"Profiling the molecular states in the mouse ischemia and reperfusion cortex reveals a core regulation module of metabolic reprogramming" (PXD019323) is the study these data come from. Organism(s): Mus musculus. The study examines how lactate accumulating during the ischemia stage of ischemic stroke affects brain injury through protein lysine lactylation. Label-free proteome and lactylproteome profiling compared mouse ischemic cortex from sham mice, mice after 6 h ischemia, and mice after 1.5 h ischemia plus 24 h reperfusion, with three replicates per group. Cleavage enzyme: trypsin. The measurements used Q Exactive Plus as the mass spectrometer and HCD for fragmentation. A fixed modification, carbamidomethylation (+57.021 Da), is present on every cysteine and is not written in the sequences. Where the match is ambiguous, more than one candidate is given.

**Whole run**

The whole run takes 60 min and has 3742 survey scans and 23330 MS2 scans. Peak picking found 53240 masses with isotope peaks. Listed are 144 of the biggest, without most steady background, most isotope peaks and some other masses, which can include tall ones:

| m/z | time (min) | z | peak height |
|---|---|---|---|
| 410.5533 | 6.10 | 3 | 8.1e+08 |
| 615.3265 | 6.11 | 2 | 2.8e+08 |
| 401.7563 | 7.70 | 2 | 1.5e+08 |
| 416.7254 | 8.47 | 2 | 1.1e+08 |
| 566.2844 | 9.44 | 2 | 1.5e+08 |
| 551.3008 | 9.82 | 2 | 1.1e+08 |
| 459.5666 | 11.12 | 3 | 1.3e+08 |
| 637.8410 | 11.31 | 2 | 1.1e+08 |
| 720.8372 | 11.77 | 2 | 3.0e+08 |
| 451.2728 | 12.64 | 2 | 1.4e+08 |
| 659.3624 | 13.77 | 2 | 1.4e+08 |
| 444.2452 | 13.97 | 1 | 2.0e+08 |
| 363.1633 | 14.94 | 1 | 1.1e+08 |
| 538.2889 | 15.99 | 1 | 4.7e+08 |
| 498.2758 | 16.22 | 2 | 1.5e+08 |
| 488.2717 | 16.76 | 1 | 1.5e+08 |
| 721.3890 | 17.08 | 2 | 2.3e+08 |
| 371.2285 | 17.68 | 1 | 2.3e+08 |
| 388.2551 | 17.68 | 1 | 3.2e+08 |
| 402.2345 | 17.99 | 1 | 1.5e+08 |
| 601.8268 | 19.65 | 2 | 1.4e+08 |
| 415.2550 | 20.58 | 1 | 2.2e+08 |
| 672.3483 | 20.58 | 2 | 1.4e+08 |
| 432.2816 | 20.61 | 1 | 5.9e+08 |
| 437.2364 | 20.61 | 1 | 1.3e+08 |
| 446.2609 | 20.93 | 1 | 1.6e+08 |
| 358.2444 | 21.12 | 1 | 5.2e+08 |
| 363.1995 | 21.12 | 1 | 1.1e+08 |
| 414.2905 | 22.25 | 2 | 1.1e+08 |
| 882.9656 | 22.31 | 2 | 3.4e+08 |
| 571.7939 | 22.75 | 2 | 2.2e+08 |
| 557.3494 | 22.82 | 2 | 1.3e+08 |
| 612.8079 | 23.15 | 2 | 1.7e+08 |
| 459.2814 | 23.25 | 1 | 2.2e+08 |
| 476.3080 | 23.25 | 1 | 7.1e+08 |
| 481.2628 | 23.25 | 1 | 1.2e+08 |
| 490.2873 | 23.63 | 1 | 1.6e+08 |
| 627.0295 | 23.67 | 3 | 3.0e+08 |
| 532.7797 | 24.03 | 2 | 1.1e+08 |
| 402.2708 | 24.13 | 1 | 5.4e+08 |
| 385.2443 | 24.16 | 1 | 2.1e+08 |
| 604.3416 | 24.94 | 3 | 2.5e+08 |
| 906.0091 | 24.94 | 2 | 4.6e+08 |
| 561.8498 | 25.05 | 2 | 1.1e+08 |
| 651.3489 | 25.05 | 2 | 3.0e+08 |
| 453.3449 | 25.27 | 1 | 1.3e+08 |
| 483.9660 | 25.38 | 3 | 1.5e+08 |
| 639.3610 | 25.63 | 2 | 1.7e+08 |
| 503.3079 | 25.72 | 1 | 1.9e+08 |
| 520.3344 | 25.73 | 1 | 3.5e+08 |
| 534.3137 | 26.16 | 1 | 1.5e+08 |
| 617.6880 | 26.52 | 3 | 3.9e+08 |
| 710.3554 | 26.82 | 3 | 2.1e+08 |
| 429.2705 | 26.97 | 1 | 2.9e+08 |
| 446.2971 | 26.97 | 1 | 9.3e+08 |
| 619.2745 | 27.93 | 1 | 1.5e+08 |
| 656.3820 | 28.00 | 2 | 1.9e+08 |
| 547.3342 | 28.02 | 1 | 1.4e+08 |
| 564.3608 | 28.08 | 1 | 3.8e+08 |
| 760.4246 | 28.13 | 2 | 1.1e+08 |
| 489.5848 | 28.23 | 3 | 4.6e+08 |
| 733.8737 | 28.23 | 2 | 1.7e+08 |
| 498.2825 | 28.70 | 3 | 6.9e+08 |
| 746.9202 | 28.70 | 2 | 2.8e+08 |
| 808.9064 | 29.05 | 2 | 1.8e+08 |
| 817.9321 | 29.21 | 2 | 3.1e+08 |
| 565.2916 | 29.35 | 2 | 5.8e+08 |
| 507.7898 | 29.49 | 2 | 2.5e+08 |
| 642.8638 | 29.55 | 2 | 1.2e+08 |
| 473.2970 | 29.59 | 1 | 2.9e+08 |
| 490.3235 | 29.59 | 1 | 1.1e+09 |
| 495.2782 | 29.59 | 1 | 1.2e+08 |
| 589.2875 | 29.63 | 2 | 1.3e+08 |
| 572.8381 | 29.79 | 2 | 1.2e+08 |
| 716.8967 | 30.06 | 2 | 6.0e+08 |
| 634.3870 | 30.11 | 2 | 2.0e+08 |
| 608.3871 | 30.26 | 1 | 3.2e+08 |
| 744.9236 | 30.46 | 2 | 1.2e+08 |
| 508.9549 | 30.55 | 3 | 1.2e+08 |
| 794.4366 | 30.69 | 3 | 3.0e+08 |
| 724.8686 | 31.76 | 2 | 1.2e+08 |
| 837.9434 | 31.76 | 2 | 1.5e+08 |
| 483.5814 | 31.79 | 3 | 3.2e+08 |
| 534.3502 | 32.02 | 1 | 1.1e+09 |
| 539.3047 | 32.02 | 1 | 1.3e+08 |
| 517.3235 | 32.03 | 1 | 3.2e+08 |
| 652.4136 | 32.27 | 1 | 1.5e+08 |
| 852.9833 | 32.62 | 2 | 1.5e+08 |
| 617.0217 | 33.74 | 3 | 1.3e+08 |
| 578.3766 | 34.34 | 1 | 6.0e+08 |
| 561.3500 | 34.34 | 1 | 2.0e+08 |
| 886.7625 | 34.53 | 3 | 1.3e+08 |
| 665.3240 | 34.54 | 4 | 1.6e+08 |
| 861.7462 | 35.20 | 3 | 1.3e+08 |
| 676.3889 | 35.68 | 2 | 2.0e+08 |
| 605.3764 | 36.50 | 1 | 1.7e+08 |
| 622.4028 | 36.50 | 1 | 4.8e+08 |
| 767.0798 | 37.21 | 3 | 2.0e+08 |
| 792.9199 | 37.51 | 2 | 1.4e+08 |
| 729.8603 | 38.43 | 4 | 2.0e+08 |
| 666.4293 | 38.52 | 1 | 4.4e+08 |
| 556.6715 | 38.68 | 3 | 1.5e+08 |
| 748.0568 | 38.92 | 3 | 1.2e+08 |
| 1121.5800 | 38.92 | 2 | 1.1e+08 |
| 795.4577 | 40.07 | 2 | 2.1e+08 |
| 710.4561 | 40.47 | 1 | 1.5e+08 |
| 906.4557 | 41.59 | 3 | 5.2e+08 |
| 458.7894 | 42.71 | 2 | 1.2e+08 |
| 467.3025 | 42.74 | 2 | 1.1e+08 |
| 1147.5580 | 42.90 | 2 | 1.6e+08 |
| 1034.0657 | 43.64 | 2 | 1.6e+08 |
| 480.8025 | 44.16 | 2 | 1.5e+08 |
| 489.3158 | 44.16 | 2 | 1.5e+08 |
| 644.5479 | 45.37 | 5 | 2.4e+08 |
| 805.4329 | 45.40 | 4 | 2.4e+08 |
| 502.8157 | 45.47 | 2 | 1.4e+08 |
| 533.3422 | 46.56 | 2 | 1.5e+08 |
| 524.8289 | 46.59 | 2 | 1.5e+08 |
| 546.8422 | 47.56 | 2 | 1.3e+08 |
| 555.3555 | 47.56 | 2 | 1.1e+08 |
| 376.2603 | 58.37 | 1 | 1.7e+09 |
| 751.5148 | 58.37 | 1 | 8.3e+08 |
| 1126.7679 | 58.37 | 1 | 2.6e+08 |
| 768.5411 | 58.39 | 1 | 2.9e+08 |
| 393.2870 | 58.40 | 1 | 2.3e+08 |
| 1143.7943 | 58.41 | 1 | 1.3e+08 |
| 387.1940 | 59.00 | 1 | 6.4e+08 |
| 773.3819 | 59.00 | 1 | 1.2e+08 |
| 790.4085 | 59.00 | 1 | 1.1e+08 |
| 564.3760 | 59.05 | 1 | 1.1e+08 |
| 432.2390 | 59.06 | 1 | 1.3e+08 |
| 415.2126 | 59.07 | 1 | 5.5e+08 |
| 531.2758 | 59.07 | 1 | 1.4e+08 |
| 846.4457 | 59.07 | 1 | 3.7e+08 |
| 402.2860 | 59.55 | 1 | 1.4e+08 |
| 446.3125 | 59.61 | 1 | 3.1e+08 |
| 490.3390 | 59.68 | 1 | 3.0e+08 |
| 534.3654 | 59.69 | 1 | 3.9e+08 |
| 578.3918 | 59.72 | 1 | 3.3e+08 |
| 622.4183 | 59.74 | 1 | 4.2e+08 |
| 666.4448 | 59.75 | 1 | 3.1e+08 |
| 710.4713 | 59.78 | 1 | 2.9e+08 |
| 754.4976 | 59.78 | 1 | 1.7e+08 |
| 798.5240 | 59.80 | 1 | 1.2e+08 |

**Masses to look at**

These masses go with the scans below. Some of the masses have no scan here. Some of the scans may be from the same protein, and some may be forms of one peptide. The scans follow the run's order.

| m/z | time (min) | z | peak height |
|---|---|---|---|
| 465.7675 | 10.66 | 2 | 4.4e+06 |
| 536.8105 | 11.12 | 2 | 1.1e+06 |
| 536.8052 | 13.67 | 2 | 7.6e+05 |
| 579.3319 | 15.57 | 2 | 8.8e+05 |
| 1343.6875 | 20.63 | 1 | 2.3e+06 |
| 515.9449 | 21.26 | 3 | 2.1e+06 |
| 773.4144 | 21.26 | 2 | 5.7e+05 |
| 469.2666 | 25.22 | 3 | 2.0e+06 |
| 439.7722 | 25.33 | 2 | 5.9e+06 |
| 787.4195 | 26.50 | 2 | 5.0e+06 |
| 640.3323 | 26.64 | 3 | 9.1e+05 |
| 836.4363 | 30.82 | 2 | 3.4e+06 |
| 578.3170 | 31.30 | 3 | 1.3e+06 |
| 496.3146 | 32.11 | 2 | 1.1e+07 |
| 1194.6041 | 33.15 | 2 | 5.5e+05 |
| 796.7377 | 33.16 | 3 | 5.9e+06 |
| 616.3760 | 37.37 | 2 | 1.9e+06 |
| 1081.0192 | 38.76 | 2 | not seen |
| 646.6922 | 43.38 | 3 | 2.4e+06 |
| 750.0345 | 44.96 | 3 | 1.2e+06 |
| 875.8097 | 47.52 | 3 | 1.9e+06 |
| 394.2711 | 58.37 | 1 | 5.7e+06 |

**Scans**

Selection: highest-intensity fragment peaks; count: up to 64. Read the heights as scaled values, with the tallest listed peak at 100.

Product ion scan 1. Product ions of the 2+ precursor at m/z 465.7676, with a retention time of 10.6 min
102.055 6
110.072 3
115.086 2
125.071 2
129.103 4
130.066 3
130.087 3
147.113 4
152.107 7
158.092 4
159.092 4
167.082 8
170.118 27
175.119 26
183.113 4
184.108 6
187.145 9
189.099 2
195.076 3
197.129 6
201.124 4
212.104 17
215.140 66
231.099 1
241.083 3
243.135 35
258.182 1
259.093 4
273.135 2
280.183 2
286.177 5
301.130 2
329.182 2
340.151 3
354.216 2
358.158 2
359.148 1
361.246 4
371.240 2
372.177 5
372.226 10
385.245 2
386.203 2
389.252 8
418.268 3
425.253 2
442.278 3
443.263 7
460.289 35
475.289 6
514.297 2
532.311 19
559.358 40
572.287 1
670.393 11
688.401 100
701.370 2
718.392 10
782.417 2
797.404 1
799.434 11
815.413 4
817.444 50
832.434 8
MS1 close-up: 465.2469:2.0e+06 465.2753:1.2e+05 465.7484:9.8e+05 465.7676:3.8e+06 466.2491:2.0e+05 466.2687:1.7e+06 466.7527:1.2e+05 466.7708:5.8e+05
Fragment assignments: imm(E) = 102.055; y1-NH3 = 158.092; y1 = 175.119; a2 = 215.140; int. EE-CO = 231.099; int. EE-H2O = 241.083; b2 = 243.135; int. AK(+86.04)-CO = 258.182; int. EE = 259.093; y4(2+) = 280.183; int. AK(+86.04) = 286.177; y2-H2O = 371.240; b3 = 372.177; y2-NH3 = 372.226; int. VAK(+86.04) = 385.245; y2 = 389.252; y3-H2O = 442.278; y3-NH3 = 443.263; y3 = 460.289; y4 = 559.358; y5-H2O = 670.393; y5 = 688.401; y6-H2O = 799.434; y6 = 817.444
Possible peptides:
1. LEEVAK(+86.04)R (0.90)

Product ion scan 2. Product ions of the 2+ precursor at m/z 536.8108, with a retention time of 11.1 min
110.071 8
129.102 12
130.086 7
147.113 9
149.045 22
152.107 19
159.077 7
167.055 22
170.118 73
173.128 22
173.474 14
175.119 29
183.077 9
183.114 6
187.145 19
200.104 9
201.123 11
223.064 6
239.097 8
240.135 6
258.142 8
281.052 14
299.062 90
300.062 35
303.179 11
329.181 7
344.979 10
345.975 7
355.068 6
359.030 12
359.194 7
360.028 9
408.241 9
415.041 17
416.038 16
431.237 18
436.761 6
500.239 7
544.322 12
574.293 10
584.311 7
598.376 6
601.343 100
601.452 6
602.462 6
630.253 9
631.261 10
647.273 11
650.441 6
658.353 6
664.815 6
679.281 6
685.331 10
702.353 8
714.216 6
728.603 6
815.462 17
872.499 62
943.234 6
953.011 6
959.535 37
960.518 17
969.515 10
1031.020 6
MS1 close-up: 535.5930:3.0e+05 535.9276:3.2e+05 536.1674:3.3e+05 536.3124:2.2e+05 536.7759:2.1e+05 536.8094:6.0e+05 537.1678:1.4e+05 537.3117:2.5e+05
Fragment assignments: a2 = 173.128; y1 = 175.119; b2-H2O = 183.114; b2 = 201.123; b3-H2O = 240.135; b3 = 258.142; y2 = 303.179; int. GK(+86.04)G = 329.181; int. SGK(+86.04) = 359.194; y6(2+) = 408.241; y3 = 431.237; y4 = 544.322; y5-NH3 = 584.311; y5 = 601.343; y6 = 815.462; y7 = 872.499; y8 = 959.535
Possible peptides:
1. LSGK(+86.04)GLQQR (0.90)

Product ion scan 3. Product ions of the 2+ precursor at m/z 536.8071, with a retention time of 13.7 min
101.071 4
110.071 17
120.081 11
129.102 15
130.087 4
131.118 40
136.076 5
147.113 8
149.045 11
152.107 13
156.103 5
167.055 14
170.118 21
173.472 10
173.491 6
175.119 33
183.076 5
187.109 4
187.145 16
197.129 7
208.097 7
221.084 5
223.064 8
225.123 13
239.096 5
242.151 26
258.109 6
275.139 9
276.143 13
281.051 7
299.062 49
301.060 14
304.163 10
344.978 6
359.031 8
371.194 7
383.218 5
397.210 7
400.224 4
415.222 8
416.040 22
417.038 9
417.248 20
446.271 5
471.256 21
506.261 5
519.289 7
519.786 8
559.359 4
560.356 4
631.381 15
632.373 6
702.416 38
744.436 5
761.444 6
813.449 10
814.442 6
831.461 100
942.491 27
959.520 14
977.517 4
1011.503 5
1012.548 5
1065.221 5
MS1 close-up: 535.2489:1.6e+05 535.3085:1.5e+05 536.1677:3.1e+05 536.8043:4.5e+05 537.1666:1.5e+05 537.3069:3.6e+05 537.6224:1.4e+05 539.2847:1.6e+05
Fragment assignments: imm(Q) = 101.071; y1 = 175.119; b2-NH3 = 225.123; b2 = 242.151; int. QE = 258.109; y2 = 304.163; b3 = 371.194; int. EAK(+86.04)-H2O = 397.210; y3-NH3 = 400.224; int. EAK(+86.04) = 415.222; y3 = 417.248; y7-H2O(2+) = 471.256; y4 = 631.381; y5 = 702.416; y6-H2O = 813.449; y6 = 831.461; y7-NH3 = 942.491; y7 = 959.520
Possible peptides:
1. LQEAK(+86.04)LER (0.90)

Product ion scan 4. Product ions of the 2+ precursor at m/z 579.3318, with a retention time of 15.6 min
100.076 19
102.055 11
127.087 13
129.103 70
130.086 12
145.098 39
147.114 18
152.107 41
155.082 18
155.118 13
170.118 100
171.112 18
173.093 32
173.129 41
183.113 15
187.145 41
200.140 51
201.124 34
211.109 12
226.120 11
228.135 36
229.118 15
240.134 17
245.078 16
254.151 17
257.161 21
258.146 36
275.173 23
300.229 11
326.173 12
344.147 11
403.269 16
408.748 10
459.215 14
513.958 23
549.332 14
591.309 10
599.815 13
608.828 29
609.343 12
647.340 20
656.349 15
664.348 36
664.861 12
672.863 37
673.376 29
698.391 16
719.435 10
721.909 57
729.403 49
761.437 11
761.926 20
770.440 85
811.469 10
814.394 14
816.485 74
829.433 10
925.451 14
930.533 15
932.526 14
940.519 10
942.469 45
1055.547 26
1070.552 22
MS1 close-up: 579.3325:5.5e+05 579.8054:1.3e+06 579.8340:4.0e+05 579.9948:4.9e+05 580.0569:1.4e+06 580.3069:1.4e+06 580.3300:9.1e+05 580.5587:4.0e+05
Fragment assignments: y1-H2O = 129.103; y1-NH3 = 130.086; y1 = 147.114; a2 = 200.140; b2-NH3 = 211.109; b2 = 228.135; y7(2+) = 408.748; y4 = 549.332; b6 = 609.343; y6 = 719.435; y7 = 816.485; y8 = 930.533
Possible peptides:
1. NLNPGLK(+86.04)TSK (0.85)
2. none of these (0.15)

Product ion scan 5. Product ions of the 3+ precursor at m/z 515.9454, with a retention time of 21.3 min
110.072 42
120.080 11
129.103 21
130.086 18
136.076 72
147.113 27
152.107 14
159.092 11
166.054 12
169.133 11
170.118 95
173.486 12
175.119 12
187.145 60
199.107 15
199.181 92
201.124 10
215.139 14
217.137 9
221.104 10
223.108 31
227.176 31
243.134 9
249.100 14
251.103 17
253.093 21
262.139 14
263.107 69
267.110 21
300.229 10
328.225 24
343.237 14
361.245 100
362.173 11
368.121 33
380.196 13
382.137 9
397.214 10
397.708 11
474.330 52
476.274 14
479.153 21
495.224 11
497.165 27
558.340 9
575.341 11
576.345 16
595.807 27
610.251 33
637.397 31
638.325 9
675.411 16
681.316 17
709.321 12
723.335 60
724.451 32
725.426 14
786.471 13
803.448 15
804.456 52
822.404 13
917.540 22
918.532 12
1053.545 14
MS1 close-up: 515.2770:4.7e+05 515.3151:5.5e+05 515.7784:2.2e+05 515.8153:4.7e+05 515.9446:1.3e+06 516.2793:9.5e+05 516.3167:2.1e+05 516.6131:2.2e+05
Fragment assignments: imm(H) = 110.072; y1-H2O = 129.103; y1-NH3 = 130.086; imm(Y) = 136.076; y1 = 147.113; a2 = 199.181; b2 = 227.176; a3 = 328.225; y2-H2O = 343.237; y2 = 361.245; b6(2+) = 362.173; int. HDD = 368.121; int. LEH = 380.196; int. EHD = 382.137; y3 = 474.330; int. LEHD = 495.224; int. EHDD = 497.165; y9(2+) = 595.807; y4 = 637.397; b6 = 723.335; b7 = 822.404; y8 = 1053.545
Possible peptides:
1. ILEHDDVSYLK(+86.04)K (0.90)

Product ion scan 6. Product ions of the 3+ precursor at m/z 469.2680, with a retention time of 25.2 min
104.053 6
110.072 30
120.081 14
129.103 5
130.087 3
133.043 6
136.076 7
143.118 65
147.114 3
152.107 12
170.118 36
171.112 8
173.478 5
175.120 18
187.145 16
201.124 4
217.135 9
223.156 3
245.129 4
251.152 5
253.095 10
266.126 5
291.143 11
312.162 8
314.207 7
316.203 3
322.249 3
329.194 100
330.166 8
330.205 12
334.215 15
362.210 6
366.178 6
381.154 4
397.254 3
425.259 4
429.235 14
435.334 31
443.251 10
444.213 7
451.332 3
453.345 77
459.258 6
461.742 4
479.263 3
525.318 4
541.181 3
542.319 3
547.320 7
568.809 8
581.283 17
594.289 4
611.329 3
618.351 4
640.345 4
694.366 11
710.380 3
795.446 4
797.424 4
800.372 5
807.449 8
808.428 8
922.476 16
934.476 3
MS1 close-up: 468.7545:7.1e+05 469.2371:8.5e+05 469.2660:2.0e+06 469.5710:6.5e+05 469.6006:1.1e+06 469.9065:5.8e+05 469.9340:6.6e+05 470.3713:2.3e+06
Fragment assignments: imm(H) = 110.072; a2 = 143.118; b2 = 171.112; y1 = 175.120; int. IH-CO = 223.156; int. IH = 251.152; int. HD = 253.095; y5(2+) = 291.143; int. VK(+86.04) = 314.207; y3 = 329.194; int. K(+86.04)D = 330.166; int. IHD = 366.178; int. VK(+86.04)D = 429.235; int. K(+86.04)DI = 443.251; y8(2+) = 461.742; int. DIIH = 479.263; int. IVK(+86.04)D = 542.319; y9(2+) = 568.809; y5 = 581.283; y6 = 694.366; y7 = 807.449; y8 = 922.476
Possible peptides:
1. GIVK(+86.04)DIIHDPGR (0.90)

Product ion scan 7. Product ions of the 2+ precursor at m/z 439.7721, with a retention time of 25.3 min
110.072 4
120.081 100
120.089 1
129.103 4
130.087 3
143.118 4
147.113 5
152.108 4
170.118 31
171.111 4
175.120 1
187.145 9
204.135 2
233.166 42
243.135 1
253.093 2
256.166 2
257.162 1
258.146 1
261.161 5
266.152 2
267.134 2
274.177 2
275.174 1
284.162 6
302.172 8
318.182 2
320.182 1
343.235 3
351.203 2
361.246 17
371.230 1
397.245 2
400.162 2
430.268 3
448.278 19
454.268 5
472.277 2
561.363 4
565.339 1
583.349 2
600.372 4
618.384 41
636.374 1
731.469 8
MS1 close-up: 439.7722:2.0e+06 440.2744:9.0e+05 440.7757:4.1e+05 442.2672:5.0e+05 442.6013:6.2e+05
Fragment assignments: imm(F) = 120.081; y1-H2O = 129.103; y1-NH3 = 130.087; y1 = 147.113; a2 = 233.166; int. GLS = 258.146; b2 = 261.161; int. SK(+86.04)-CO = 274.177; int. SK(+86.04)-H2O = 284.162; int. SK(+86.04) = 302.172; b3 = 318.182; y2-H2O = 343.235; y2 = 361.246; int. LGLS = 371.230; y3-H2O = 430.268; y3 = 448.278; int. GLSK(+86.04) = 472.277; y4 = 561.363; y5-H2O = 600.372; y5 = 618.384; y6 = 731.469
Possible peptides:
1. FLGLSK(+86.04)K (0.90)

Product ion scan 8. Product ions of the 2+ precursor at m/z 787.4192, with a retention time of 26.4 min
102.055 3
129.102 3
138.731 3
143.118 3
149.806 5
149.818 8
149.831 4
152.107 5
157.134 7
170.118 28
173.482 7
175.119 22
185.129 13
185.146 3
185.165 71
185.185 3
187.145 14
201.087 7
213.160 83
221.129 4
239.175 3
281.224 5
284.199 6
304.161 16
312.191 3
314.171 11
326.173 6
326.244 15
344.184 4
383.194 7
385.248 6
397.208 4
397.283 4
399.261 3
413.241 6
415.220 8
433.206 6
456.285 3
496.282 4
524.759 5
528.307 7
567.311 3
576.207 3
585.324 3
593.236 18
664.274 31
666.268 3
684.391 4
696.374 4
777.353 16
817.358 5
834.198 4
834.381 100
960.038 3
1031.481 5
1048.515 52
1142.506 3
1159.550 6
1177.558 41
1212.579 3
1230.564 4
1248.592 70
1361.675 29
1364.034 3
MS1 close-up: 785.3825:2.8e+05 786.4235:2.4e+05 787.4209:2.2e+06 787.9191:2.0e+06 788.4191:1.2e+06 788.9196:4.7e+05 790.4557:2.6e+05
Fragment assignments: imm(E) = 102.055; int. IA-CO = 157.134; y1 = 175.119; int. IA = 185.129; a2 = 185.165; int. AE = 201.087; b2 = 213.160; int. VIA = 284.199; y2 = 304.161; int. IAE = 314.171; int. EK(+86.04)-H2O = 326.173; b3 = 326.244; int. EK(+86.04) = 344.184; int. K(+86.04)GL = 385.248; int. AEK(+86.04)-H2O = 397.208; b4 = 397.283; int. VIAE = 413.241; int. AEK(+86.04) = 415.220; y3 = 433.206; int. K(+86.04)GLA = 456.285; y8(2+) = 524.759; int. IAEK(+86.04) = 528.307; y4-NH3 = 576.207; y4 = 593.236; y5 = 664.274; y6 = 777.353; y7-NH3 = 817.358; y7 = 834.381; y8-NH3 = 1031.481; y8 = 1048.515; y9-H2O = 1159.550; y9 = 1177.558; y10 = 1248.592; y11 = 1361.675
Possible peptides:
1. LVIAEK(+86.04)GLACEER (0.90)

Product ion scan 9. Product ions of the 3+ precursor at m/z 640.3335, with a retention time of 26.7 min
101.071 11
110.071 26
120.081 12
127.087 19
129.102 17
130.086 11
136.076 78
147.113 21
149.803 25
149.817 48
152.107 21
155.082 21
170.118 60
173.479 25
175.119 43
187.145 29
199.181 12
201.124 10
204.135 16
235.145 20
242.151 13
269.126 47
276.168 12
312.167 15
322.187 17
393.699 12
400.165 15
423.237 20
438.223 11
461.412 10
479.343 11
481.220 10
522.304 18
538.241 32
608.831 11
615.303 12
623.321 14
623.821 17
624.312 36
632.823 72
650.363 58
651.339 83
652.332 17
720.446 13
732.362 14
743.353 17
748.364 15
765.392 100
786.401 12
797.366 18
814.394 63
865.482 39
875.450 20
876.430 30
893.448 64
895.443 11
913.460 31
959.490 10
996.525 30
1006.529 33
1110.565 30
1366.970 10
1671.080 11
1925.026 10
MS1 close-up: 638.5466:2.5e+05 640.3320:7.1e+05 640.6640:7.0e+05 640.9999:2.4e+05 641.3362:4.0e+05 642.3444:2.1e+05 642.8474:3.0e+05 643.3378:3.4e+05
Fragment assignments: imm(Q) = 101.071; imm(H) = 110.071; imm(F) = 120.081; imm(Y) = 136.076; y1 = 175.119; int. LQ = 242.151; y2 = 322.187; y6-H2O(2+) = 438.223; b4 = 481.220; b5 = 538.241; y4 = 650.363; y5-NH3 = 748.364; y5 = 765.392; b7-NH3 = 797.366; b7 = 814.394; y6-H2O = 875.450; y6-NH3 = 876.430; y6 = 893.448; b8-H2O = 895.443; b8 = 913.460; y7 = 1006.529
Possible peptides:
1. TNHQGIYVLQDNK(+86.04)FR (0.90)

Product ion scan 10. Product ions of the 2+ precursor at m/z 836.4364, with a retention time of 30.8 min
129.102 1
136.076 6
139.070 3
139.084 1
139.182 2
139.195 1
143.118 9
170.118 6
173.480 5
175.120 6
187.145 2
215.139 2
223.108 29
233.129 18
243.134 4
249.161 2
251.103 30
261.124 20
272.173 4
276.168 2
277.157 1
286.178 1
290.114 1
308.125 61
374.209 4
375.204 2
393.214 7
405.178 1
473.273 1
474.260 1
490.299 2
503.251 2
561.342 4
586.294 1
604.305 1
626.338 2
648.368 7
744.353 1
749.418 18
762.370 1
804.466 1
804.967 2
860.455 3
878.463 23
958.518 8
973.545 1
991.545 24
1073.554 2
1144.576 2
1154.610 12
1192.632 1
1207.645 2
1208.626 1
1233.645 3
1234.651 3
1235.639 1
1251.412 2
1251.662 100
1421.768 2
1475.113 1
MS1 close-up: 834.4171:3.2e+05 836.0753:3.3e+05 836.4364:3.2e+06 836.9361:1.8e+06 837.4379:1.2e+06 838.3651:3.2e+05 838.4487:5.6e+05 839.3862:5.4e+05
Fragment assignments: imm(Y) = 136.076; y1 = 175.120; int. IE-CO = 215.139; a2 = 223.108; int. PY-CO = 233.129; int. IE = 243.134; int. YI-CO = 249.161; b2 = 251.103; int. PY = 261.124; y2 = 276.168; int. YI = 277.157; int. AK(+86.04) = 286.178; b3-H2O = 290.114; b3 = 308.125; int. IPY = 374.209; y3-NH3 = 473.273; int. TSAK(+86.04) = 474.260; y3 = 490.299; int. PYIE = 503.251; y4 = 561.342; y10(2+) = 626.338; y5 = 648.368; y6 = 749.418; y7-H2O = 860.455; y7 = 878.463; y8 = 991.545; y9 = 1154.610; y10-H2O = 1233.645; y10-H2O isotope = 1234.651; y10 = 1251.662; y12 = 1421.768
Possible peptides:
1. SYGIPYIETSAK(+86.04)TR (0.90)

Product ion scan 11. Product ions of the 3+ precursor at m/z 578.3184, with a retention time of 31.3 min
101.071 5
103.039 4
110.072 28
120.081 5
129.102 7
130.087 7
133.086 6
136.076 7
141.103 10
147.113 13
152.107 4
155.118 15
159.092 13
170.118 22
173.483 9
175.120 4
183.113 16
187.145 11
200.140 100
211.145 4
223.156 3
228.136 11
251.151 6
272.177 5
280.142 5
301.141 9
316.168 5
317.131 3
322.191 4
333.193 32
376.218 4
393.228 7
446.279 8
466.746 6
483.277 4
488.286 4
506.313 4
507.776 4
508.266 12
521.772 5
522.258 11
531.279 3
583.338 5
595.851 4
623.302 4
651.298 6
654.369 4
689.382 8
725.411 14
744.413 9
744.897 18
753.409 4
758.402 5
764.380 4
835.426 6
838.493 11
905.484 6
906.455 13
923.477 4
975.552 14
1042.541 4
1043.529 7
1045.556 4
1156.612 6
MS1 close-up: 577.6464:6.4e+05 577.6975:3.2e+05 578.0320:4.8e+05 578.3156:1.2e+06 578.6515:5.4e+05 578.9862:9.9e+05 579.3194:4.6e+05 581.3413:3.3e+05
Fragment assignments: imm(Q) = 101.071; imm(H) = 110.072; y1-H2O = 129.102; y1-NH3 = 130.087; y1 = 147.113; imm(W) = 159.092; a2 = 200.140; int. HL-CO = 223.156; b2 = 228.136; int. HL = 251.151; int. AAH = 280.142; y2-NH3 = 316.168; int. QGM = 317.131; int. HLA = 322.191; y2 = 333.193; int. HLAA = 393.228; y3 = 446.279; y8(2+) = 488.286; int. AHLW = 508.266; b9-H2O(2+) = 531.279; y4 = 583.338; y5 = 654.369; y11(2+) = 689.382; y6 = 725.411; y12-NH3(2+) = 744.897; y12(2+) = 753.409; y7 = 838.493; y8 = 975.552
Possible peptides:
1. NIQGMK(+86.04)HLAAHLWK (0.85)
2. none of these (0.15)

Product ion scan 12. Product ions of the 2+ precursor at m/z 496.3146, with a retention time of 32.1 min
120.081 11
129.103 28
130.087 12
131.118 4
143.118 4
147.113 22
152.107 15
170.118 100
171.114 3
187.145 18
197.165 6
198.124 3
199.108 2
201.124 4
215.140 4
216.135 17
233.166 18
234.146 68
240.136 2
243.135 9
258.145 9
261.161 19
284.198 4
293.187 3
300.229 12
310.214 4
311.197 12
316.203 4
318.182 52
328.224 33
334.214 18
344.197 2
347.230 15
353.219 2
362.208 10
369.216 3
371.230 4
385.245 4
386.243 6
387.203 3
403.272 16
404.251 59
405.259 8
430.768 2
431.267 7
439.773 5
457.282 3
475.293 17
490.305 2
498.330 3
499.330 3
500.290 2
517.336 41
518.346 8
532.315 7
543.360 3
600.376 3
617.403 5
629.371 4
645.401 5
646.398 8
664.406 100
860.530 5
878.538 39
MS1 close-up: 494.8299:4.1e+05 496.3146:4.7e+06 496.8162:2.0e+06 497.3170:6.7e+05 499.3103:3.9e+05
Fragment assignments: imm(F) = 120.081; y1-H2O = 129.103; y1-NH3 = 130.087; int. LG-CO = 143.118; y1 = 147.113; int. LG = 171.114; int. LS = 201.124; y2-H2O = 216.135; int. FL-CO = 233.166; y2 = 234.146; int. GLS-H2O = 240.136; int. GLS = 258.145; int. FL = 261.161; int. LGL = 284.198; a2 = 300.229; b2-H2O = 310.214; b2-NH3 = 311.197; int. FLG = 318.182; b2 = 328.224; int. K(+86.04)F-CO = 334.214; y3 = 347.230; int. K(+86.04)F = 362.208; b6-NH3(2+) = 371.230; y4-H2O = 386.243; y4 = 404.251; y7-H2O(2+) = 430.768; int. FLGL = 431.267; y7(2+) = 439.773; b3-H2O = 457.282; b3 = 475.293; y5-H2O = 499.330; y5 = 517.336; int. K(+86.04)FLG = 532.315; a5 = 617.403; b5 = 645.401; y6-H2O = 646.398; y6 = 664.406; y7-H2O = 860.530; y7 = 878.538
Possible peptides:
1. LK(+86.04)FLGLSK (0.90)

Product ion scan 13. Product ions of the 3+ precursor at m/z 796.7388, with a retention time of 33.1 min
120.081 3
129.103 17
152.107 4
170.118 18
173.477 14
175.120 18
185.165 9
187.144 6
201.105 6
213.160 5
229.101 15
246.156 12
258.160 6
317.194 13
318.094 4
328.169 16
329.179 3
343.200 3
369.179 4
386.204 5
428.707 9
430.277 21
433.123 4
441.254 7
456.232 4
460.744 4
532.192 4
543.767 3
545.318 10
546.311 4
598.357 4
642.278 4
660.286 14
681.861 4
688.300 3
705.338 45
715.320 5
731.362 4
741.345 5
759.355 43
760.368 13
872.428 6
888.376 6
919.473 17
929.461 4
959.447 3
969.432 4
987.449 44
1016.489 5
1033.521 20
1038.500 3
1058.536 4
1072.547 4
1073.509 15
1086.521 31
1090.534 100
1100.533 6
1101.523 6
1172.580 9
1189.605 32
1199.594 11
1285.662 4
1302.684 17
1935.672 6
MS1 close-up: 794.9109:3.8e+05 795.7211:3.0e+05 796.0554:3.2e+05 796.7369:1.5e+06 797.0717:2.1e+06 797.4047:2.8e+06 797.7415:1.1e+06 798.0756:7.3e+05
Fragment assignments: y1 = 175.120; int. VL-CO = 185.165; int. PM-CO = 201.105; int. VL = 213.160; int. PM = 229.101; y2 = 246.156; y3 = 317.194; int. DSD = 318.094; int. VPM = 328.169; b3 = 343.200; int. GNK(+86.04) = 386.204; b8(2+) = 428.707; y4 = 430.277; int. DSDD = 433.123; int. PMVL = 441.254; b10(2+) = 543.767; b6-H2O = 642.278; b6 = 660.286; y6 = 705.338; a7 = 731.362; b7-H2O = 741.345; b7 = 759.355; y7 = 919.473; b9-H2O = 969.432; b9 = 987.449; y8-NH3 = 1016.489; y8 = 1033.521; y9-NH3 = 1073.509; b10 = 1086.521; y9 = 1090.534; y10-NH3 = 1172.580; y10 = 1189.605; b11 = 1199.594; y11-NH3 = 1285.662; y11 = 1302.684
Possible peptides:
1. VKDSDDVPMVLVGNK(+86.04)CDLAAR (0.90)

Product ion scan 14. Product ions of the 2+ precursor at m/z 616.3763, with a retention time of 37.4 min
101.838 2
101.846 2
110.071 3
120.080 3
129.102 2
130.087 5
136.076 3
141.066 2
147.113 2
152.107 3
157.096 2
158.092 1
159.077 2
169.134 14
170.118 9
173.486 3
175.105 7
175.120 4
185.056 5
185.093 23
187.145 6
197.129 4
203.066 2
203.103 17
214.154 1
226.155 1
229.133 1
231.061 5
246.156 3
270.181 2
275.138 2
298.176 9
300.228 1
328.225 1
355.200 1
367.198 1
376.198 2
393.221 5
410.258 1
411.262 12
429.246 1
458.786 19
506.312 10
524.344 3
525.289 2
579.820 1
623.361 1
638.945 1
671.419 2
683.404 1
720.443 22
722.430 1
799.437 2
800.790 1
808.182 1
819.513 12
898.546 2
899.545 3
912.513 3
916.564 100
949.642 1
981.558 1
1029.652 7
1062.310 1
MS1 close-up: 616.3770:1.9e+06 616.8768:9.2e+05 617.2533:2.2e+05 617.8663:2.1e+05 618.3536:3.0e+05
Fragment assignments: imm(F) = 120.080; y1-NH3 = 158.092; int. PV-CO = 169.134; a2 = 175.105; y1 = 175.120; b2-H2O = 185.093; int. PV = 197.129; b2 = 203.103; y2-NH3 = 229.133; y2 = 246.156; b3-H2O = 298.176; int. K(+86.04)L-CO = 300.228; int. K(+86.04)L = 328.225; y3-NH3 = 376.198; y3 = 393.221; y6(2+) = 410.258; b7-H2O(2+) = 411.262; y7(2+) = 458.786; y4 = 506.312; int. IPVK(+86.04) = 524.344; int. PVK(+86.04)LF = 671.419; y5 = 720.443; y6 = 819.513; y7-NH3 = 899.545; y7 = 916.564; y8 = 1029.652
Possible peptides:
1. TTIPVK(+86.04)LFAR (0.90)

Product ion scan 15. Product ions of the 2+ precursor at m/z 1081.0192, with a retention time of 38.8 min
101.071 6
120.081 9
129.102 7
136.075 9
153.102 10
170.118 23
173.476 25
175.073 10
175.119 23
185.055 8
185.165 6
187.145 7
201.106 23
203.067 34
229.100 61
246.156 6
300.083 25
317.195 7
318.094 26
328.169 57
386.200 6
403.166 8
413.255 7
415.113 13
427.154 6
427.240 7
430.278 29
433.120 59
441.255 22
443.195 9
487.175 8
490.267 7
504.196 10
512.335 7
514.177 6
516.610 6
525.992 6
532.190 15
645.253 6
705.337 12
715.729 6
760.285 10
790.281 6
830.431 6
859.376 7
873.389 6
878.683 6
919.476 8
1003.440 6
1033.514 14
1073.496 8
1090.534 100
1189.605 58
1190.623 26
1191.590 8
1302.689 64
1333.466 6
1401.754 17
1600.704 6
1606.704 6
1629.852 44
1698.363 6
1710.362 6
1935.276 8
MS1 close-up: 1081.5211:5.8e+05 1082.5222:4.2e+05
Against scan 13, this peptide measures about 227.17 Da lighter. Recurring here: that scan's y3, y4, y6, y7, y8, y9, y10 and y11. Shifted by that mass: that scan's b6 to 433.120 (b4 here), b7 to 532.190 (b5 here), b9 to 760.285 (b7 here).
Fragment assignments: a2 = 175.073; y1 = 175.119; b2-H2O = 185.055; int. PM-CO = 201.106; b2 = 203.067; int. PM = 229.100; y2 = 246.156; b3-H2O = 300.083; y3 = 317.195; b3 = 318.094; int. VPM = 328.169; y4-NH3 = 413.255; b4-H2O = 415.113; int. VPMV = 427.240; y4 = 430.278; b4 = 433.120; int. PMVL = 441.255; int. DVPM = 443.195; a5 = 504.196; b5-H2O = 514.177; b5 = 532.190; y6 = 705.337; b7 = 760.285; y7 = 919.476; y8 = 1033.514; y9-NH3 = 1073.496; y9 = 1090.534; y10 = 1189.605; y11 = 1302.689; y12 = 1401.754; y14 = 1629.852
Possible peptides:
1. DSDDVPMVLVGNK(+86.04)CDLAAR (0.90)

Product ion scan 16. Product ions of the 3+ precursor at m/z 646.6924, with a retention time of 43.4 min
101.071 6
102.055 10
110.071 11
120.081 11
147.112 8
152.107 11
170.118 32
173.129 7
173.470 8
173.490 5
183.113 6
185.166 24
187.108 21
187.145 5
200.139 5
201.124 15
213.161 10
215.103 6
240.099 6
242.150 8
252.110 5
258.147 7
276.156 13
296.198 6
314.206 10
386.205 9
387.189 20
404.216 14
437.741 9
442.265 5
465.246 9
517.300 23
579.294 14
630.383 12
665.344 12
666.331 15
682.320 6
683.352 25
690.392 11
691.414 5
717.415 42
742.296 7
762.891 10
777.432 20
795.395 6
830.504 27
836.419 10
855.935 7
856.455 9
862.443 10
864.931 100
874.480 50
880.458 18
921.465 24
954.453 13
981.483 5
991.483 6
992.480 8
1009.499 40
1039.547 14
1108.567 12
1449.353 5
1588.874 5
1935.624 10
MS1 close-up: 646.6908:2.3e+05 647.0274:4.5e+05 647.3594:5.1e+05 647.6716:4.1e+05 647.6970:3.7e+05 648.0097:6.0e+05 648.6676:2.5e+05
Fragment assignments: imm(Q) = 101.071; imm(E) = 102.055; imm(H) = 110.071; y1 = 147.112; a2 = 187.108; b2 = 215.103; y2-H2O = 258.147; y2 = 276.156; int. LSL-H2O = 296.198; int. LSL = 314.206; y3-H2O = 386.205; y3-NH3 = 387.189; y3 = 404.216; int. SLLQ = 442.265; b4 = 465.246; y4 = 517.300; b5 = 579.294; y5 = 630.383; b6 = 666.331; y6 = 717.415; y7 = 830.504; b7-H2O = 862.443; b7 = 880.458; b8-H2O = 991.483; b8-NH3 = 992.480; b8 = 1009.499; b9 = 1108.567
Possible peptides:
1. DVIHNSK(+86.04)EVLSLLQEK (0.90)

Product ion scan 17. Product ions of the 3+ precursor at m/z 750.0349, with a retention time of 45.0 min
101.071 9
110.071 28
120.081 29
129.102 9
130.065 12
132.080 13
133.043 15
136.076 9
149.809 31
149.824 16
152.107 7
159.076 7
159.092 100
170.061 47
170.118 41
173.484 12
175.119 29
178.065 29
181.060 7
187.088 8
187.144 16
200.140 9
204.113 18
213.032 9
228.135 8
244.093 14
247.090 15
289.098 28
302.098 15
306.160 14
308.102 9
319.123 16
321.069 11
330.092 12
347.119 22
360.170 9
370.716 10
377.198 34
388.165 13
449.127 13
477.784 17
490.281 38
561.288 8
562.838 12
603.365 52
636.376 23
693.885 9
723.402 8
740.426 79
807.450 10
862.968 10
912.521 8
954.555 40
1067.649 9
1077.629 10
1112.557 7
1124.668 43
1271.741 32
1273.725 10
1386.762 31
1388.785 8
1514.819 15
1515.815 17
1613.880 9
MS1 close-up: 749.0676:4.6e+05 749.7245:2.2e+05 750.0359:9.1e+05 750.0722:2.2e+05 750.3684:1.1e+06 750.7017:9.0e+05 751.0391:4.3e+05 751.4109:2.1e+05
Fragment assignments: imm(Q) = 101.071; imm(H) = 110.071; imm(F) = 120.081; imm(C(cam)) = 133.043; imm(W) = 159.092; y1 = 175.119; int. QV-CO = 200.140; int. QV = 228.135; int. QD = 244.093; int. CQ = 289.098; y2 = 306.160; a2 = 319.123; int. CC = 321.069; b2 = 347.119; y3-NH3 = 360.170; y6(2+) = 370.716; y3 = 377.198; int. CQV = 388.165; int. CCQ = 449.127; y7(2+) = 477.784; y4 = 490.281; y9(2+) = 562.838; y5 = 603.365; y10(2+) = 636.376; y11(2+) = 693.885; y6-NH3 = 723.402; y6 = 740.426; y13(2+) = 807.450; y14-NH3(2+) = 862.968; y7 = 954.555; y8 = 1067.649; y9 = 1124.668; y10 = 1271.741; y11 = 1386.762; y12 = 1514.819; y12 isotope = 1515.815; y13 = 1613.880
Possible peptides:
1. WCCQVQDFGLK(+86.04)HLLAMR (0.90)

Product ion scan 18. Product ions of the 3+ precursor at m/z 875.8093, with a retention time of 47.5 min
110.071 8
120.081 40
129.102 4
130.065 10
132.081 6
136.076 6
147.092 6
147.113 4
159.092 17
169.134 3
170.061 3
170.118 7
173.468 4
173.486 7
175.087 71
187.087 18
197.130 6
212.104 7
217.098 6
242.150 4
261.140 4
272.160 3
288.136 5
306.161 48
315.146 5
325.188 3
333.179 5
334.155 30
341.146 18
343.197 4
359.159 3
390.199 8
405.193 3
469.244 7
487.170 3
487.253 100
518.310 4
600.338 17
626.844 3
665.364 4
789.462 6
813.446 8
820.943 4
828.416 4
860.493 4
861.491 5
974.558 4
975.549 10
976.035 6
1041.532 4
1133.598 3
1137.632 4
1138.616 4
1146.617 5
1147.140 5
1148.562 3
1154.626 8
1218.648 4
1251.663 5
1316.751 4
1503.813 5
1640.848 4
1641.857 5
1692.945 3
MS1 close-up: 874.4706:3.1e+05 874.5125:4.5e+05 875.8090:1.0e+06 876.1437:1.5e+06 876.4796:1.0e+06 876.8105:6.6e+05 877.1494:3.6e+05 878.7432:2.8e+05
Fragment assignments: imm(H) = 110.071; imm(F) = 120.081; y1-H2O = 129.102; y2-NH3(2+) = 130.065; imm(Y) = 136.076; y1 = 147.113; imm(W) = 159.092; int. PV-CO = 169.134; y4-NH3(2+) = 187.087; int. PV = 197.130; int. PGG = 212.104; int. AGL = 242.150; int. GLT = 272.160; a2 = 306.161; int. WAG = 315.146; int. LPGG = 325.188; y3 = 333.179; b2 = 334.155; int. PGGE = 341.146; int. AGLT = 343.197; y4 = 390.199; b3 = 405.193; y5-H2O = 469.244; y5 = 487.253; int. PVLHA = 518.310; y6 = 600.338; y8 = 813.446; y14(2+) = 820.943; y17(2+) = 975.549; y21-H2O(2+) = 1137.632; b20-NH3(2+) = 1138.616; y21(2+) = 1146.617; b20(2+) = 1147.140; y11 = 1218.648; y13 = 1503.813; y14 = 1640.848; y14 isotope = 1641.857
Possible peptides:
1. FWAGLTPVLHAK(+86.04)ELYNVLPGGEK (0.90)

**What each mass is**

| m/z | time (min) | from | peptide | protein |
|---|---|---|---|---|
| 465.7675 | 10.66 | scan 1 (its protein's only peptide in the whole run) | LEEVAK(+86.04)R | Cyb5b (rests on one peptide) |
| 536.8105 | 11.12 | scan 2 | LSGK(+86.04)GLQQR | Farp1 |
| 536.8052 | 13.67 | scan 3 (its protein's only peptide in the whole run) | LQEAK(+86.04)LER | Jakmip1 (rests on one peptide) |
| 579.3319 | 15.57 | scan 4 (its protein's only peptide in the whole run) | NLNPGLK(+86.04)TSK | Plcl2 (rests on one peptide) |
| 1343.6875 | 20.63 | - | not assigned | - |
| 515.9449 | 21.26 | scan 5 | ILEHDDVSYLK(+86.04)K | Gdap1l1 |
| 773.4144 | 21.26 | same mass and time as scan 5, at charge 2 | ILEHDDVSYLK(+86.04)K | Gdap1l1 |
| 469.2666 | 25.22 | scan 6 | GIVK(+86.04)DIIHDPGR | Rpl8 |
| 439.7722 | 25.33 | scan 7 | FLGLSK(+86.04)K | Gdap1l1 |
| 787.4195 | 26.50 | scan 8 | LVIAEK(+86.04)GLACEER | Gdap1l1 |
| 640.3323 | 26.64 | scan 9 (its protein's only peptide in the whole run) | TNHQGIYVLQDNK(+86.04)FR | Trappc6b (rests on one peptide) |
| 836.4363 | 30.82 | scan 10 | SYGIPYIETSAK(+86.04)TR | Hras |
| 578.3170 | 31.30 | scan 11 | NIQGMK(+86.04)HLAAHLWK | Farp1 |
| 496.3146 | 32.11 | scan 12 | LK(+86.04)FLGLSK | Gdap1l1 |
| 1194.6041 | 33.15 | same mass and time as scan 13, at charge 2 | VKDSDDVPMVLVGNK(+86.04)CDLAAR | Hras |
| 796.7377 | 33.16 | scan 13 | VKDSDDVPMVLVGNK(+86.04)CDLAAR | Hras |
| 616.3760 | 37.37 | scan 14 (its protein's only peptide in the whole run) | TTIPVK(+86.04)LFAR | Raly (rests on one peptide) |
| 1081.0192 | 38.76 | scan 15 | DSDDVPMVLVGNK(+86.04)CDLAAR | Hras |
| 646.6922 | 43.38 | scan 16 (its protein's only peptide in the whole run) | DVIHNSK(+86.04)EVLSLLQEK | Mthfd1l (rests on one peptide) |
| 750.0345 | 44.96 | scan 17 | WCCQVQDFGLK(+86.04)HLLAMR | Fbxl16 |
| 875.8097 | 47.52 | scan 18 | FWAGLTPVLHAK(+86.04)ELYNVLPGGEK | Fbxl16 |
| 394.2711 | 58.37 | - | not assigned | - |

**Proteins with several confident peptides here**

- Scans 2 and 11: 2 peptides of FERM, ARHGEF and pleckstrin domain-containing protein 1 (Farp1, F8VPU2). These scans cover residues 633-646 and 772-780 of its 1048 residues.
- Scans 5, 7, 8 and 12: 4 peptides of Ganglioside-induced differentiation-associated protein 1-like 1 (Gdap1l1, Q8VE33). These scans cover residues 66-78, 221-232 and 283-291 of its 370 residues.
- Scans 10, 13 and 15: 3 peptides of GTPase HRas (Hras, Q61411). These scans cover residues 103-123 and 136-149 of its 189 residues.
- Scans 17 and 18: 2 peptides of F-box/LRR-repeat protein 16 (Fbxl16, A2RT62). These scans cover residues 133-155 and 406-422 of its 479 residues.